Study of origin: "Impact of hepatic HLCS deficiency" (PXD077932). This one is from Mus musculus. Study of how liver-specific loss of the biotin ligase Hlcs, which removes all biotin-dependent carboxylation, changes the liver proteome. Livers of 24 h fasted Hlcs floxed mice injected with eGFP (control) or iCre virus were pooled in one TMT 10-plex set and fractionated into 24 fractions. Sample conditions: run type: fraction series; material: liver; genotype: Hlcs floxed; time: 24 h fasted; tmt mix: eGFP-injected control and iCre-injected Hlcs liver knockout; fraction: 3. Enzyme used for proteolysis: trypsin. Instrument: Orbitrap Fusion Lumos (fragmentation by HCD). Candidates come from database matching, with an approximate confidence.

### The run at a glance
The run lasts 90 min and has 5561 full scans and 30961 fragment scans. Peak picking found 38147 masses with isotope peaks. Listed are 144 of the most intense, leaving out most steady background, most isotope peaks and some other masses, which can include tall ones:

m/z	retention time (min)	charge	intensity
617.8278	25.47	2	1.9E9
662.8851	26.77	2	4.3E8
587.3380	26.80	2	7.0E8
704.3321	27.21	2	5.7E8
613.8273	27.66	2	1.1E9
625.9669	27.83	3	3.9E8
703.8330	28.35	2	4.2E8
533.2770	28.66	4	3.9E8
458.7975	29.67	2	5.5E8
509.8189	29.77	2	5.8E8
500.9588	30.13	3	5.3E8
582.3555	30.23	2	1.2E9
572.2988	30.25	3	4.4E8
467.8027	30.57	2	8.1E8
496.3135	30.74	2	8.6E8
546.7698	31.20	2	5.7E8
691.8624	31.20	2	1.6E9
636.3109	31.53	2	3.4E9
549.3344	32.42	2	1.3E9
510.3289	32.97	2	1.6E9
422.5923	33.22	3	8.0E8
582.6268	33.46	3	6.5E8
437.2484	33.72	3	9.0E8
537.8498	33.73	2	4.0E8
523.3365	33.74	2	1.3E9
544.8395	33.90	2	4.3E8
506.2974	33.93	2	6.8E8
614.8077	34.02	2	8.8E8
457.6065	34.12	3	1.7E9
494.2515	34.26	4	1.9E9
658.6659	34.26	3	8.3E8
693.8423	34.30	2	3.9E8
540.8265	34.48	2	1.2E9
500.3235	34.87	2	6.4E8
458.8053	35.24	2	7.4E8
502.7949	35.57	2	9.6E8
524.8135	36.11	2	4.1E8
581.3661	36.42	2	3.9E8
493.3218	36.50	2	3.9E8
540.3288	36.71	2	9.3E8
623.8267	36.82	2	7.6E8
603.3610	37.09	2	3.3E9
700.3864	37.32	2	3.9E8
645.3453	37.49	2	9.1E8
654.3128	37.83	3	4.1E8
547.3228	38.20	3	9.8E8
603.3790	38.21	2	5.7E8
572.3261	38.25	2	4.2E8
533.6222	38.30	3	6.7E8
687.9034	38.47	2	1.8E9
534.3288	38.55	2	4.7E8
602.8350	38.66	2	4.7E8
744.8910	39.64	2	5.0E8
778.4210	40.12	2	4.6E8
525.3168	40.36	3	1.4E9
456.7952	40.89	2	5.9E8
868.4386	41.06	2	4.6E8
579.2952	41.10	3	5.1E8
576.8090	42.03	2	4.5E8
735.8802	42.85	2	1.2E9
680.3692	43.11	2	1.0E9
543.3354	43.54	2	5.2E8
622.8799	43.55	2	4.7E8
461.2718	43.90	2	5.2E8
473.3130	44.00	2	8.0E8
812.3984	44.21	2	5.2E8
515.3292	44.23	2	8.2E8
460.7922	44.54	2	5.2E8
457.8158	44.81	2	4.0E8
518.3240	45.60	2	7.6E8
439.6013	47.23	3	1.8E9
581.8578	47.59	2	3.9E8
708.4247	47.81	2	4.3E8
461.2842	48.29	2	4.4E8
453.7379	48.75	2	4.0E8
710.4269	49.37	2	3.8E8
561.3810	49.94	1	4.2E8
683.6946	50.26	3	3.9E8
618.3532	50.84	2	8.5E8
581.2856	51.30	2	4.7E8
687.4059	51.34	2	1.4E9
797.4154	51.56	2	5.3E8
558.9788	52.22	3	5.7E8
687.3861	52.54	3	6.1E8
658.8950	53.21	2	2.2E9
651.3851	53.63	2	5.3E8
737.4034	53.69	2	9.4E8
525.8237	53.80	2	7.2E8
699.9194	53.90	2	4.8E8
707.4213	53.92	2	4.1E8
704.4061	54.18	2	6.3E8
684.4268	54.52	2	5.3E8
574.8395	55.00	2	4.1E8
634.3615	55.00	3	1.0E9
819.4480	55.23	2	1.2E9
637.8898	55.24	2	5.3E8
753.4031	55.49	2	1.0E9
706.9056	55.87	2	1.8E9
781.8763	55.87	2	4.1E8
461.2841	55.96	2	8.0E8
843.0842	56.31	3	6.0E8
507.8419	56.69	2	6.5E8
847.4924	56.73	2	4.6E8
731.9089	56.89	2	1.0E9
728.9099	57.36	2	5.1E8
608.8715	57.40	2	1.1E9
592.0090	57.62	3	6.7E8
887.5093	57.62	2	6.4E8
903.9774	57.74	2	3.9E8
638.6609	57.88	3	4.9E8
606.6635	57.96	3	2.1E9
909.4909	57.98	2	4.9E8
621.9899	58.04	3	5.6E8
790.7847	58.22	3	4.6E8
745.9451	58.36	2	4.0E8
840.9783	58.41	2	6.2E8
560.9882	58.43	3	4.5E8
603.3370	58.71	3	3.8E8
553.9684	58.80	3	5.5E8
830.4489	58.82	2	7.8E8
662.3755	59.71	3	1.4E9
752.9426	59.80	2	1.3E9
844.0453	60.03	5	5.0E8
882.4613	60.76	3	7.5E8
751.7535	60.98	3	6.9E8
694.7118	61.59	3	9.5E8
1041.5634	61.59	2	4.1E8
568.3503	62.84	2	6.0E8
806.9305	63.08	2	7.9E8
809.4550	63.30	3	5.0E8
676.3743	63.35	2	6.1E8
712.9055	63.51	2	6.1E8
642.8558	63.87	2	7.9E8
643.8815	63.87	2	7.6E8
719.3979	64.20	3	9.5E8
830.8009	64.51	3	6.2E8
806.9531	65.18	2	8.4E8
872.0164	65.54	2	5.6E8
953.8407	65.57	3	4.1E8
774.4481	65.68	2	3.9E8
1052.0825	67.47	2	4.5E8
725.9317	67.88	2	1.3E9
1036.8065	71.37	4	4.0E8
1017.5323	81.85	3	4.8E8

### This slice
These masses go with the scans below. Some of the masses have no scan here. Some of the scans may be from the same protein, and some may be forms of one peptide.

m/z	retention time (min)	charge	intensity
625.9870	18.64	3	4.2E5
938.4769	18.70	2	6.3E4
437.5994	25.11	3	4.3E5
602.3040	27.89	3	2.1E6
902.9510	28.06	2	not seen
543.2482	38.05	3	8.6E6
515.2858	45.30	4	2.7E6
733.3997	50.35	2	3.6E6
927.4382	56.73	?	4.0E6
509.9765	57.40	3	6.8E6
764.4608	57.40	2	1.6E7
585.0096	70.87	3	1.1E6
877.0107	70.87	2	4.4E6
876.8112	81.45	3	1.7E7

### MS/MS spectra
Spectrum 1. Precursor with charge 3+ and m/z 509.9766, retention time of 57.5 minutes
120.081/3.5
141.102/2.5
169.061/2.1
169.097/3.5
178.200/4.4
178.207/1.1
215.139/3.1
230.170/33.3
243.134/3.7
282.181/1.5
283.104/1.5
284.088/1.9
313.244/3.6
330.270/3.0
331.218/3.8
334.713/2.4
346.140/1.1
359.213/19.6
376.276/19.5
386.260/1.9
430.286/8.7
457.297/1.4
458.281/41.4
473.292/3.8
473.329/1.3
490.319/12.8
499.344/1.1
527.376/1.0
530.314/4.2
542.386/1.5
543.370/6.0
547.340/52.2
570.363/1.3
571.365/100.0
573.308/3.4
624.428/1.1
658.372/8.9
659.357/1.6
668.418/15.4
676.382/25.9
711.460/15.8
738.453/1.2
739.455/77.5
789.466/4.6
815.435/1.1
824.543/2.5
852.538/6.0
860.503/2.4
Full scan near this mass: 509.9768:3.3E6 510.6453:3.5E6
Fragment ions: 376.276 is y1 +K[+229.1629]; 490.319 is y2 +N; 547.340 is y3 +G; 676.382 is y4 +E; 789.466 is y5 +L; 860.503 is y6 +A; 359.213 is b1 +[+229.1629]-E; 458.281 is b2 +V; 571.365 is b3 +L; 668.418 is b4 +P; 739.455 is b5 +A; 852.538 is b6 +L; 473.292 is y2-NH3; 530.314 is y3-NH3; 658.372 is y4-H2O; 659.357 is y4-NH3; 331.218 is a1; 430.286 is a2; 543.370 is a3; 711.460 is a5; 824.543 is a6; 141.102 is PA-CO internal; 169.097 is PA internal; 215.139 is LE-CO internal; 243.134 is LE internal; 282.181 is LPA internal; 230.170 is tag ion
Top hit: [+229.1629]-EVLPALEGNK[+229.1629] [very strong]
From: Prefoldin subunit 2 (Pfdn2, O70591)

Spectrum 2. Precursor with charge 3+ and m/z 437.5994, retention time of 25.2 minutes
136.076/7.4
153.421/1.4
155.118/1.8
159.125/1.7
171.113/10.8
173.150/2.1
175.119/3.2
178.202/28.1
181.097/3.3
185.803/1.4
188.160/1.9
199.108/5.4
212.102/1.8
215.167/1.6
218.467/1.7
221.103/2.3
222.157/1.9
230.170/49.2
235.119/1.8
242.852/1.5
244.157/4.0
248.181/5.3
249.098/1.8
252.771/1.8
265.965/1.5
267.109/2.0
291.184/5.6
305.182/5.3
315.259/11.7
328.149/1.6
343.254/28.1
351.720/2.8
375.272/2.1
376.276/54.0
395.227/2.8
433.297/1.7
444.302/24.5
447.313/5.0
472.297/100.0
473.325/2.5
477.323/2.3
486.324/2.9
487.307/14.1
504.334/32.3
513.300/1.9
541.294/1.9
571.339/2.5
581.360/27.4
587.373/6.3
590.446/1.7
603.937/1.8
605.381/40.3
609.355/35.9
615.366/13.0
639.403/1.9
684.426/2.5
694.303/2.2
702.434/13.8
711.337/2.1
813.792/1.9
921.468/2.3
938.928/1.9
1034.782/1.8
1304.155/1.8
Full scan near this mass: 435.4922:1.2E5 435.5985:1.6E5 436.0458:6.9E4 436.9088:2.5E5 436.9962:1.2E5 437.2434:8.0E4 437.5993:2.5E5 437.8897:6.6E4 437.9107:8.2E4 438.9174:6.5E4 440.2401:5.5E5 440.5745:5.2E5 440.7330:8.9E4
Fragment ions: 376.276 is y1 +K[+229.1629]; 504.334 is y2 +Q; 605.381 is y3 +T; 702.434 is y4 +P; 351.720 is y4^2+; 343.254 is b1 +[+229.1629]-L; 472.297 is b2 +E; 609.355 is b3 +H; 305.182 is b3^2+; 486.324 is y2-H2O; 487.307 is y2-NH3; 244.157 is y2-NH3^2+; 587.373 is y3-H2O; 684.426 is y4-H2O; 395.227 is b5-H2O^2+; 315.259 is a1; 444.302 is a2; 581.360 is a3; 171.113 is PT-CO internal; 181.097 is PT-H2O internal; 199.108 is PT internal; 235.119 is HP internal; 249.098 is EH-H2O internal; 267.109 is EH internal; 230.170 is tag ion
Top hit: [+229.1629]-LEHPTQK[+229.1629] [very strong]
From: Diacylglycerol O-acyltransferase 2 (Dgat2, Q9DCV3)

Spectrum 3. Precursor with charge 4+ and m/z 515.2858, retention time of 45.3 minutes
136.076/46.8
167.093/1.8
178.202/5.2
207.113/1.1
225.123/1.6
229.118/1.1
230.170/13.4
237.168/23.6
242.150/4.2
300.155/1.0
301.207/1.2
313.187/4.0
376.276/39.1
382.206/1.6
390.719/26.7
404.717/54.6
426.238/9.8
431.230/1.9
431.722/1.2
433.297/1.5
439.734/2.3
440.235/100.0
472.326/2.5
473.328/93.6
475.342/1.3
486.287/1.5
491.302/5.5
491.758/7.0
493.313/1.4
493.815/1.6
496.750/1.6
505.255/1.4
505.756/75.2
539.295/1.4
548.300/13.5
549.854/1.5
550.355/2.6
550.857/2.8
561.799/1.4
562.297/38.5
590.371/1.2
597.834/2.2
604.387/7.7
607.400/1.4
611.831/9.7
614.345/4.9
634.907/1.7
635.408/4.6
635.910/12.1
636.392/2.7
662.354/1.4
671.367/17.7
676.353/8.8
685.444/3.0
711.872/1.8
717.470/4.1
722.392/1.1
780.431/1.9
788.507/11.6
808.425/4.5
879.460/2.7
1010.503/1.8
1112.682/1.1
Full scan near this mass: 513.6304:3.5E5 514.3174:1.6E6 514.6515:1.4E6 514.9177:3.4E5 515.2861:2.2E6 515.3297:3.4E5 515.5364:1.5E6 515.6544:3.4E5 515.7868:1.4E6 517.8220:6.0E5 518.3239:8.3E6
Fragment ions: 376.276 is y1 +K[+229.1629]; 473.328 is y2 +P; 237.168 is y2^2+; 636.392 is y3 +Y; 301.207 is b1 +[+229.1629]-A; 486.287 is b4 +AGG; 614.345 is b5 +Q; 671.367 is b6 +G; 808.425 is b7 +H; 404.717 is b7^2+; 879.460 is b8 +A; 440.235 is b8^2+; 1010.503 is b9 +M; 505.756 is b9^2+; 562.297 is b10^2+ +I; 611.831 is b11^2+ +V; 676.353 is b12^2+ +E; 711.872 is b13^2+ +A; 431.230 is b8-H2O^2+; 431.722 is b8-NH3^2+; 496.750 is b9-H2O^2+; 780.431 is a7; 229.118 is VE internal; 300.155 is VEA internal; 136.076 is imm Y; 230.170 is tag ion
Top hit: [+229.1629]-AAGGQGHAMIVEAYPK[+229.1629] [very strong]
From: Trifunctional enzyme subunit beta, mitochondrial (Hadhb, Q99JY0)

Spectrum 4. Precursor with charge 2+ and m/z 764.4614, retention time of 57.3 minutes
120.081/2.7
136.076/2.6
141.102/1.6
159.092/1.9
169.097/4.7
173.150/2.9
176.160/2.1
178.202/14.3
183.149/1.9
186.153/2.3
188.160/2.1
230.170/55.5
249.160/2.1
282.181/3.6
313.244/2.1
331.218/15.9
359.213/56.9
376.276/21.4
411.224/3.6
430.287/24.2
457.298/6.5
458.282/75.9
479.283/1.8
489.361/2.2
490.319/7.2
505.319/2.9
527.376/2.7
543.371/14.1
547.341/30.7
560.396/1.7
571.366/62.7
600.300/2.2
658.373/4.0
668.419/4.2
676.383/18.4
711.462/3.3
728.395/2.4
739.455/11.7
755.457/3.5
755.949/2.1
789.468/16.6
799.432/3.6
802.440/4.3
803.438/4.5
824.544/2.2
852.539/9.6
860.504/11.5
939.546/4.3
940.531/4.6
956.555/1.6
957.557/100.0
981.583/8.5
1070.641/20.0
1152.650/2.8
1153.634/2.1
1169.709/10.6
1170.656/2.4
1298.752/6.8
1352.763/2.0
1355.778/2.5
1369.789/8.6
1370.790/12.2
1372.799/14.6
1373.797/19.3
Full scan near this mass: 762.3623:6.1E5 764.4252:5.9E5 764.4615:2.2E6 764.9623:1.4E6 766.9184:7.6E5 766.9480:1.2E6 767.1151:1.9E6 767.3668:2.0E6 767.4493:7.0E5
Same neutral mass as scan 1, at another charge and at about the same time. Shared peaks include that scan's b5, b6, y1, y2, y3, y4, y5 and y6.
Fragment ions: 376.276 is y1 +K[+229.1629]; 490.319 is y2 +N; 547.341 is y3 +G; 676.383 is y4 +E; 789.468 is y5 +L; 860.504 is y6 +A; 957.557 is y7 +P; 479.283 is y7^2+; 1070.641 is y8 +L; 1169.709 is y9 +V; 359.213 is b1 +[+229.1629]-E; 458.282 is b2 +V; 571.366 is b3 +L; 668.419 is b4 +P; 739.455 is b5 +A; 852.539 is b6 +L; 981.583 is b7 +E; 1152.650 is b9 +GN; 658.373 is y4-H2O; 939.546 is y7-H2O; 940.531 is y7-NH3; 331.218 is a1; 430.287 is a2; 543.371 is a3; 711.462 is a5; 824.544 is a6; 755.457 is precursor-H2O^2+; 755.949 is precursor-NH3^2+; 141.102 is PA-CO internal; 169.097 is PA internal; 282.181 is LPA internal; 411.224 is PALE internal; 230.170 is tag ion
Top hit: [+229.1629]-EVLPALEGNK[+229.1629] [very strong]
From: Prefoldin subunit 2 (Pfdn2, O70591)

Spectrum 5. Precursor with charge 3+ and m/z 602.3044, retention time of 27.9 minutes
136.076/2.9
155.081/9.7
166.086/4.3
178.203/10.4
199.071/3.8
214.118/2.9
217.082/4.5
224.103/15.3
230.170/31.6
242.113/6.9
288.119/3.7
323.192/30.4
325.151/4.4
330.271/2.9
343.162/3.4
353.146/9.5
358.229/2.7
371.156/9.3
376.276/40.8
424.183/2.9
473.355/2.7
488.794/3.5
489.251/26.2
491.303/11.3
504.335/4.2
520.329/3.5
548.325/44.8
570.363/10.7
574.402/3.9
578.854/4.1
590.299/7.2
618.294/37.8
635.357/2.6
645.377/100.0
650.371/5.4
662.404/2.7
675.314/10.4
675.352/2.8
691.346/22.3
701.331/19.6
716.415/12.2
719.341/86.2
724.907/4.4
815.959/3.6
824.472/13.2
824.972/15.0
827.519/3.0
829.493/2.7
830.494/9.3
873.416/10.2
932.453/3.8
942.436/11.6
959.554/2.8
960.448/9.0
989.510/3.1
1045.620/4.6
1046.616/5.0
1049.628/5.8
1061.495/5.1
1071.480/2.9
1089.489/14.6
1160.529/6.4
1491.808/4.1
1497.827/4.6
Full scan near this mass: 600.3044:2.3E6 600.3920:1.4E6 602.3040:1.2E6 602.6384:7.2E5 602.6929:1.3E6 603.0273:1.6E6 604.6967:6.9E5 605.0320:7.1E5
Fragment ions: 376.276 is y1 +K[+229.1629]; 491.303 is y2 +D; 548.325 is y3 +G; 645.377 is y4 +P; 323.192 is y4^2+; 716.415 is y5 +A; 989.510 is y8 +GSE; 489.251 is b3 +[+229.1629]-SGD; 618.294 is b4 +E; 719.341 is b5 +T; 873.416 is b7 +PG; 960.448 is b8 +S; 1089.489 is b9 +E; 1160.529 is b10 +A; 701.331 is b5-H2O; 942.436 is b8-H2O; 1071.480 is b9-H2O; 590.299 is a4; 691.346 is a5; 932.453 is a8; 1061.495 is a9; 155.081 is PG internal; 199.071 is SE-H2O internal; 217.082 is SE internal; 224.103 is PGS-H2O internal; 242.113 is PGS internal; 288.119 is SEA internal; 343.162 is TPGS internal; 371.156 is PGSE internal; 230.170 is tag ion
Top hit: [+229.1629]-SGDETPGSEAPGDK[+229.1629] [very strong]
From: Heterogeneous nuclear ribonucleoprotein U-like protein 2 (Hnrnpul2, Q00PI9)

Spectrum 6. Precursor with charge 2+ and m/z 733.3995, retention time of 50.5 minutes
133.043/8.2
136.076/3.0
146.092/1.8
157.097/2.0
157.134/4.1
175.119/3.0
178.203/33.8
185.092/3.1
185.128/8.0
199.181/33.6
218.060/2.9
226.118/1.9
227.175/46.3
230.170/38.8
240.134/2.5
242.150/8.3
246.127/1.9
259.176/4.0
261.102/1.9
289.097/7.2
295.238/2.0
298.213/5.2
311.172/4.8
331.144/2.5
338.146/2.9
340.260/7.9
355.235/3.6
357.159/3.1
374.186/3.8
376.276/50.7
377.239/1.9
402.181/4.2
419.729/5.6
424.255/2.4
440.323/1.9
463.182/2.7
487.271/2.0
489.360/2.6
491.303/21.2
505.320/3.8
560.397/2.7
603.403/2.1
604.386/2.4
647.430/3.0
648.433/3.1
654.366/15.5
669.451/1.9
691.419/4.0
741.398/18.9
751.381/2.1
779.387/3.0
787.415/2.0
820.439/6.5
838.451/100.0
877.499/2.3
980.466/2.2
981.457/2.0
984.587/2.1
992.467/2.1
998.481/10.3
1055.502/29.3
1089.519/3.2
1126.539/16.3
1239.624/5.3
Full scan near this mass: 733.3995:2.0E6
Fragment ions: 376.276 is y1 +K[+229.1629]; 491.303 is y2 +D; 654.366 is y3 +Y; 741.398 is y4 +S; 838.451 is y5 +P; 419.729 is y5^2+; 998.481 is y6 +C[+57.0215]; 1055.502 is y7 +G; 1126.539 is y8 +A; 1239.624 is y9 +L; 227.175 is b2 +IL; 340.260 is b3 +L; 820.439 is y5-H2O; 980.466 is y6-H2O; 981.457 is y6-NH3; 199.181 is a2; 157.097 is PS-CO internal; 157.134 is LA-CO internal; 185.092 is PS internal; 185.128 is LA internal; 218.060 is GC[+57.0215] internal; 242.150 is LAG internal; 289.097 is AGC[+57.0215] internal; 298.213 is LLA internal; 355.235 is LLAG internal; 402.181 is LAGC[+57.0215] internal; 463.182 is PSYD internal; 133.043 is imm C(cam); 136.076 is imm Y; 230.170 is tag ion
Top hit: ILLAGC[+57.0215]PSYDK[+229.1629] [very strong]
From: Bifunctional UDP-N-acetylglucosamine 2-epimerase/N-acetylmannosamine kinase (Gne, Q91WG8)

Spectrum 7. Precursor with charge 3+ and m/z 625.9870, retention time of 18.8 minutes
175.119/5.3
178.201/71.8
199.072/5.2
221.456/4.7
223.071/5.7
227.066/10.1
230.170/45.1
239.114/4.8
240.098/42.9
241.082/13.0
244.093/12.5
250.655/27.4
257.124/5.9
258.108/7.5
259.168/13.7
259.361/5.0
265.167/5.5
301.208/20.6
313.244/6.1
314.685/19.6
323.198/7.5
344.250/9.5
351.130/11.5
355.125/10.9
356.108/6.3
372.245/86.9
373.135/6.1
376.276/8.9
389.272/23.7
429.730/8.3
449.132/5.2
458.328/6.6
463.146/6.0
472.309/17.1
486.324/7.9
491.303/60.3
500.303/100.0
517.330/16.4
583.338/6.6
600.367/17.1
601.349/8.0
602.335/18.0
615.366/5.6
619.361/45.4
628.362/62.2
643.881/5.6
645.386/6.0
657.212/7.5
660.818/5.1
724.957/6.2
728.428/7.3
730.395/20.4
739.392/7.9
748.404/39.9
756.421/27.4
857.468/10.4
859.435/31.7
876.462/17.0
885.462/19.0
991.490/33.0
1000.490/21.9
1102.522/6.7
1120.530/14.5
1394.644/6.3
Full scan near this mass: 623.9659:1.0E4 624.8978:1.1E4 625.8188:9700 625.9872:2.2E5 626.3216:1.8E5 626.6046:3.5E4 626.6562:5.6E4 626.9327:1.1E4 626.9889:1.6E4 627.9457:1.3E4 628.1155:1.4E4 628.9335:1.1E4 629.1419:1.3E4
Fragment ions: 491.303 is y2 +K[+229.1629]D; 619.361 is y3 +Q; 748.404 is y4 +E; 876.462 is y5 +Q; 991.490 is y6 +D; 1120.530 is y7 +E; 301.208 is b1 +[+229.1629]-A; 372.245 is b2 +A; 500.303 is b3 +Q; 628.362 is b4 +Q; 756.421 is b5 +Q; 885.462 is b6 +E; 1000.490 is b7 +D; 601.349 is y3-H2O; 602.335 is y3-NH3; 730.395 is y4-H2O; 859.435 is y5-NH3; 429.730 is y5-H2O^2+; 1102.522 is y7-H2O; 739.392 is b5-NH3; 344.250 is a2; 472.309 is a3; 600.367 is a4; 728.428 is a5; 857.468 is a6; 240.098 is QE-H2O internal; 244.093 is DQ internal; 257.124 is QQ internal; 258.108 is QE internal; 355.125 is QED-H2O internal; 373.135 is QED internal; 458.328 is QK[+229.1629]-CO internal; 486.324 is QK[+229.1629] internal; 615.366 is EQK[+229.1629] internal; 230.170 is tag ion
Top hit: [+229.1629]-AAQQQEDQEQK[+229.1629]D [very strong]
From: Immunoglobulin-binding protein 1 (Igbp1, Q61249)

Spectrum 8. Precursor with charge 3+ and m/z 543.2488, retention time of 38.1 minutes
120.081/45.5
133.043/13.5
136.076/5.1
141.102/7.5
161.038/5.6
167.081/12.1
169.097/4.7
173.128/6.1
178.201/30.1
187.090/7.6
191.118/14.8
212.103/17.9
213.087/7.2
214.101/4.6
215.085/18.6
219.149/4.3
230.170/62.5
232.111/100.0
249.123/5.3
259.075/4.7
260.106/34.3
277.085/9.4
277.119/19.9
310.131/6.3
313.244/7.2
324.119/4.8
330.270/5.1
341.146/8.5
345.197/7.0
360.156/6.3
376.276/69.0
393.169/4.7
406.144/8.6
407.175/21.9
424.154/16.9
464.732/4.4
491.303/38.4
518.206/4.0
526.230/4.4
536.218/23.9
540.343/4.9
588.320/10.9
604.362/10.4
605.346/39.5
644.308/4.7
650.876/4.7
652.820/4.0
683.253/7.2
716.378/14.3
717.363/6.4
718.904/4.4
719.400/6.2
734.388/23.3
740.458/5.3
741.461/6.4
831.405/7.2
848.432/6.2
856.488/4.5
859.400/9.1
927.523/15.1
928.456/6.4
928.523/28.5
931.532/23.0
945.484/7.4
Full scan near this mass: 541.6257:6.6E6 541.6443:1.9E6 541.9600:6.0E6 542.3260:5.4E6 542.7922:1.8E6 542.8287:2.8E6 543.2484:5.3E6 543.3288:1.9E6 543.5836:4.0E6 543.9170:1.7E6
Fragment ions: 376.276 is y1 +K[+229.1629]; 491.303 is y2 +D; 605.346 is y3 +N; 734.388 is y4 +E; 848.432 is y5 +N; 945.484 is y6 +P; 260.106 is b2 +C[+57.0215]V; 407.175 is b3 +F; 536.218 is b4 +E; 683.253 is b5 +M[+15.9949]; 588.320 is y3-NH3; 716.378 is y4-H2O; 717.363 is y4-NH3; 831.405 is y5-NH3; 928.456 is y6-NH3; 464.732 is y6-NH3^2+; 518.206 is b4-H2O; 133.043 is a1; 232.111 is a2; 212.103 is PN internal; 249.123 is FE-CO internal; 259.075 is EM[+15.9949]-H2O internal; 277.085 is EM[+15.9949] internal; 277.119 is FE internal; 341.146 is PNE internal; 406.144 is FEM[+15.9949]-H2O internal; 424.154 is FEM[+15.9949] internal; 120.081 is imm F; 230.170 is tag ion
Top hit: C[+57.0215]VFEM[+15.9949]PNENDK[+229.1629] [very strong]
From: Vesicle-associated membrane protein-associated protein A (Vapa, Q9WV55)

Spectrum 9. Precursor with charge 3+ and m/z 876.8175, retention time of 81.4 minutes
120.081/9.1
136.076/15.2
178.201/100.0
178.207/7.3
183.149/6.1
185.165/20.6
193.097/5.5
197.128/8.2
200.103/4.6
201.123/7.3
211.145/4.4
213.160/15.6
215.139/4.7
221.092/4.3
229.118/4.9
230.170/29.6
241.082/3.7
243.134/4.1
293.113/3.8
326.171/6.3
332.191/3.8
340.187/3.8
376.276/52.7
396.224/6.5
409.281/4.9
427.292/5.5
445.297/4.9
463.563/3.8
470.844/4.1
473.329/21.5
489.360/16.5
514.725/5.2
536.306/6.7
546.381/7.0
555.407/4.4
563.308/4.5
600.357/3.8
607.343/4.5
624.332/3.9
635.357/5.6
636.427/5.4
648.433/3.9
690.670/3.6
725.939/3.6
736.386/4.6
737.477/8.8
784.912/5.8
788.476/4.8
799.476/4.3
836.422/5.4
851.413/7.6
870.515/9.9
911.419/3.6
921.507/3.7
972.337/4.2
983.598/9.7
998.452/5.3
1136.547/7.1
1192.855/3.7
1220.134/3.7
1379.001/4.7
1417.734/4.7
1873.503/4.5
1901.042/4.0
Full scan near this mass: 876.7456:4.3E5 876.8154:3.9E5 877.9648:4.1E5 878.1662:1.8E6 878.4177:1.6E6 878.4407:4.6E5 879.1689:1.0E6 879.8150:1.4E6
Fragment ions: -
Top hit: no peptide assigned

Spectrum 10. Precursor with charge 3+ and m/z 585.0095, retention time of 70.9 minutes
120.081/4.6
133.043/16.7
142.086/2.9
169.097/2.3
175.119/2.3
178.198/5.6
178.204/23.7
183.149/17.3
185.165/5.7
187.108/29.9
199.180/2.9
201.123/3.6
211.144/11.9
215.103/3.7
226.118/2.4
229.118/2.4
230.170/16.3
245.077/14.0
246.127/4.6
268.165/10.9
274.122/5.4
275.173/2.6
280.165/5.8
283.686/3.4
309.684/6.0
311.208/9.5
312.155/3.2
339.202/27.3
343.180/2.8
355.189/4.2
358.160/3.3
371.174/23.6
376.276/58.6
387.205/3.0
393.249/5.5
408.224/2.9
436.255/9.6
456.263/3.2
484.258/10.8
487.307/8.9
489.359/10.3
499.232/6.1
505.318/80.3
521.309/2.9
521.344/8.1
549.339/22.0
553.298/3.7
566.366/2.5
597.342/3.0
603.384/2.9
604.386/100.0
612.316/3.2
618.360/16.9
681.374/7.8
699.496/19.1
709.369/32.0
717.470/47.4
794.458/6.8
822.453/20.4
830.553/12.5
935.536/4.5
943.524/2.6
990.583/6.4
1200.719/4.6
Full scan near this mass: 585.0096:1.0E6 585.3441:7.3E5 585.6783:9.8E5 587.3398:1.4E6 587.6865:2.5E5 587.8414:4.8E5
Fragment ions: 376.276 is y1 +K[+229.1629]; 505.318 is y2 +E; 604.386 is y3 +V; 717.470 is y4 +I; 830.553 is y5 +I; 990.583 is y6 +C[+57.0215]; 1200.719 is y8 +PL; 215.103 is b2 +DV; 312.155 is b3 +P; 553.298 is b6 +LGA; 487.307 is y2-H2O; 187.108 is a2; 169.097 is AP internal; 183.149 is PL-CO internal; 201.123 is VE-CO internal; 211.144 is PL internal; 226.118 is GAP internal; 229.118 is VE internal; 246.127 is LC[+57.0215]-CO internal; 268.165 is PLG internal; 274.122 is LC[+57.0215] internal; 339.202 is PLGA internal; 371.174 is PLC[+57.0215] internal; 387.205 is LC[+57.0215]I internal; 436.255 is PLGAP internal; 484.258 is PLC[+57.0215]I internal; 549.339 is PLGAPL internal; 597.342 is PLC[+57.0215]II internal; 133.043 is imm C(cam); 230.170 is tag ion
Top hit: DVPLGAPLC[+57.0215]IIVEK[+229.1629] [very strong]
From: Dihydrolipoyllysine-residue acetyltransferase component of pyruvate dehydrogenase complex, mitochondrial (Dlat, Q8BMF4)

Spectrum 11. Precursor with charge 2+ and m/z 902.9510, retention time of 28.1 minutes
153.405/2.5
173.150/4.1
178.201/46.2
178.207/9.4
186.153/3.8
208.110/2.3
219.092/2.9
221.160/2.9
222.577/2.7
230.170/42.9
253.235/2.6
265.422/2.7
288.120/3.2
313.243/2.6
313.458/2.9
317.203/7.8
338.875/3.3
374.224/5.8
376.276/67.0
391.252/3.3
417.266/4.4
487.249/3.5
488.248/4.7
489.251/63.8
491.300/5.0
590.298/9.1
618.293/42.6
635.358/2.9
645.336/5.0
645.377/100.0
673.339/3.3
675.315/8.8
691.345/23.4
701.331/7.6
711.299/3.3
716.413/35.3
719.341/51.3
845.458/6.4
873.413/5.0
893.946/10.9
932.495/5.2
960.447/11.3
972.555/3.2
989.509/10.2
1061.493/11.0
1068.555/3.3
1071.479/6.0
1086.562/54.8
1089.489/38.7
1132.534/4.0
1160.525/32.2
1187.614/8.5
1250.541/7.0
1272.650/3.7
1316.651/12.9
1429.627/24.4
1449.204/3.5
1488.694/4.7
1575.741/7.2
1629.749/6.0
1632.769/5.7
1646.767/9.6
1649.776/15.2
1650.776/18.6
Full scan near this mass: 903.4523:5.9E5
Same neutral mass as scan 5, at another charge and at about the same time. Recurring here: scan 5's b8, b9, b10, y1, y2, y4, y5 and y8.
Fragment ions: 376.276 is y1 +K[+229.1629]; 491.300 is y2 +D; 645.377 is y4 +PG; 716.413 is y5 +A; 845.458 is y6 +E; 932.495 is y7 +S; 989.509 is y8 +G; 1086.562 is y9 +P; 1187.614 is y10 +T; 1316.651 is y11 +E; 1488.694 is y13 +GD; 317.203 is b1 +[+229.1629]-S; 374.224 is b2 +G; 489.251 is b3 +D; 618.293 is b4 +E; 719.341 is b5 +T; 873.413 is b7 +PG; 960.447 is b8 +S; 1089.489 is b9 +E; 1160.525 is b10 +A; 1429.627 is b13 +PGD; 1068.555 is y9-H2O; 701.331 is b5-H2O; 1071.479 is b9-H2O; 590.298 is a4; 691.345 is a5; 1061.493 is a9; 1132.534 is a10; 893.946 is precursor-H2O^2+; 288.120 is SEA internal; 230.170 is tag ion
Top hit: [+229.1629]-SGDETPGSEAPGDK[+229.1629] [very strong]
From: Heterogeneous nuclear ribonucleoprotein U-like protein 2 (Hnrnpul2, Q00PI9)

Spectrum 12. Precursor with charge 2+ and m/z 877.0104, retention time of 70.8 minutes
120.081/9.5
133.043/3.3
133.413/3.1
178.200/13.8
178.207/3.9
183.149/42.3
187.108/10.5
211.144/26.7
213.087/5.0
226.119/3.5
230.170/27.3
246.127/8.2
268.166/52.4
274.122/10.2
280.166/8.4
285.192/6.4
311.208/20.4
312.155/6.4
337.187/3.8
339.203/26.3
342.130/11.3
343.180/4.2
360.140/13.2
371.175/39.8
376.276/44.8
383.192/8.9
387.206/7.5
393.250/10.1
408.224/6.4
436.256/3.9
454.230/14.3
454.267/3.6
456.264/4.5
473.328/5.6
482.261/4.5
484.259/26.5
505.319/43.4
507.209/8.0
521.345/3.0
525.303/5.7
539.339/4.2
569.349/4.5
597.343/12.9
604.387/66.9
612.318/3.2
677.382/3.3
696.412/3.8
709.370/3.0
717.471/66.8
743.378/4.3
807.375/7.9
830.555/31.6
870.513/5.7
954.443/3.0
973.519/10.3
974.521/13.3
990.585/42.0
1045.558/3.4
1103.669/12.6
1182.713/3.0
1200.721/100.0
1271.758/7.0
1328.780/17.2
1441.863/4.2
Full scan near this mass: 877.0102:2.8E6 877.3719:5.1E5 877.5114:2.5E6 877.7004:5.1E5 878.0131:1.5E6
Same neutral mass as scan 10, in a different charge state and at about the same time. Shared peaks include scan 10's b3, y1, y2, y3, y4, y5, y6 and y8.
Fragment ions: 376.276 is y1 +K[+229.1629]; 505.319 is y2 +E; 604.387 is y3 +V; 717.471 is y4 +I; 830.555 is y5 +I; 990.585 is y6 +C[+57.0215]; 1103.669 is y7 +L; 1200.721 is y8 +P; 1271.758 is y9 +A; 1328.780 is y10 +G; 1441.863 is y11 +L; 312.155 is b3 +DVP; 482.261 is b5 +LG; 1182.713 is y8-H2O; 187.108 is a2; 454.267 is a5; 183.149 is PL-CO internal; 211.144 is PL internal; 226.119 is GAP internal; 246.127 is LC[+57.0215]-CO internal; 268.166 is PLG internal; 274.122 is LC[+57.0215] internal; 339.203 is PLGA internal; 371.175 is PLC[+57.0215] internal; 387.206 is LC[+57.0215]I internal; 436.256 is PLGAP internal; 484.259 is PLC[+57.0215]I internal; 597.343 is PLC[+57.0215]II internal; 696.412 is PLC[+57.0215]IIV internal; 133.043 is imm C(cam); 230.170 is tag ion
Top hit: DVPLGAPLC[+57.0215]IIVEK[+229.1629] [very strong]
From: Dihydrolipoyllysine-residue acetyltransferase component of pyruvate dehydrogenase complex, mitochondrial (Dlat, Q8BMF4)

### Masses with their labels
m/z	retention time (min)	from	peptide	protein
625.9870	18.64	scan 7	[+229.1629]-AAQQQEDQEQK[+229.1629]D	Igbp1
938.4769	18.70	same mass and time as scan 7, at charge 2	[+229.1629]-AAQQQEDQEQK[+229.1629]D	Igbp1
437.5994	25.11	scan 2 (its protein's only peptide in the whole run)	[+229.1629]-LEHPTQK[+229.1629]	Dgat2 (rests on one peptide)
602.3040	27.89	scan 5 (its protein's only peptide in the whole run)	[+229.1629]-SGDETPGSEAPGDK[+229.1629]	Hnrnpul2 (rests on one peptide)
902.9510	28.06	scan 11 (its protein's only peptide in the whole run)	[+229.1629]-SGDETPGSEAPGDK[+229.1629]	Hnrnpul2 (rests on one peptide)
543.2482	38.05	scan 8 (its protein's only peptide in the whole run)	C[+57.0215]VFEM[+15.9949]PNENDK[+229.1629]	Vapa (rests on one peptide)
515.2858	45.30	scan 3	[+229.1629]-AAGGQGHAMIVEAYPK[+229.1629]	Hadhb
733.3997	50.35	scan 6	ILLAGC[+57.0215]PSYDK[+229.1629]	Gne
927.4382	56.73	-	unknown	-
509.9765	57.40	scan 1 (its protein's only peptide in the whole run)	[+229.1629]-EVLPALEGNK[+229.1629]	Pfdn2 (rests on one peptide)
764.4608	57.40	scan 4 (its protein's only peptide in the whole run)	[+229.1629]-EVLPALEGNK[+229.1629]	Pfdn2 (rests on one peptide)
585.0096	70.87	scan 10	DVPLGAPLC[+57.0215]IIVEK[+229.1629]	Dlat
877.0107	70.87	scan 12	DVPLGAPLC[+57.0215]IIVEK[+229.1629]	Dlat
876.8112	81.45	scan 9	unknown	-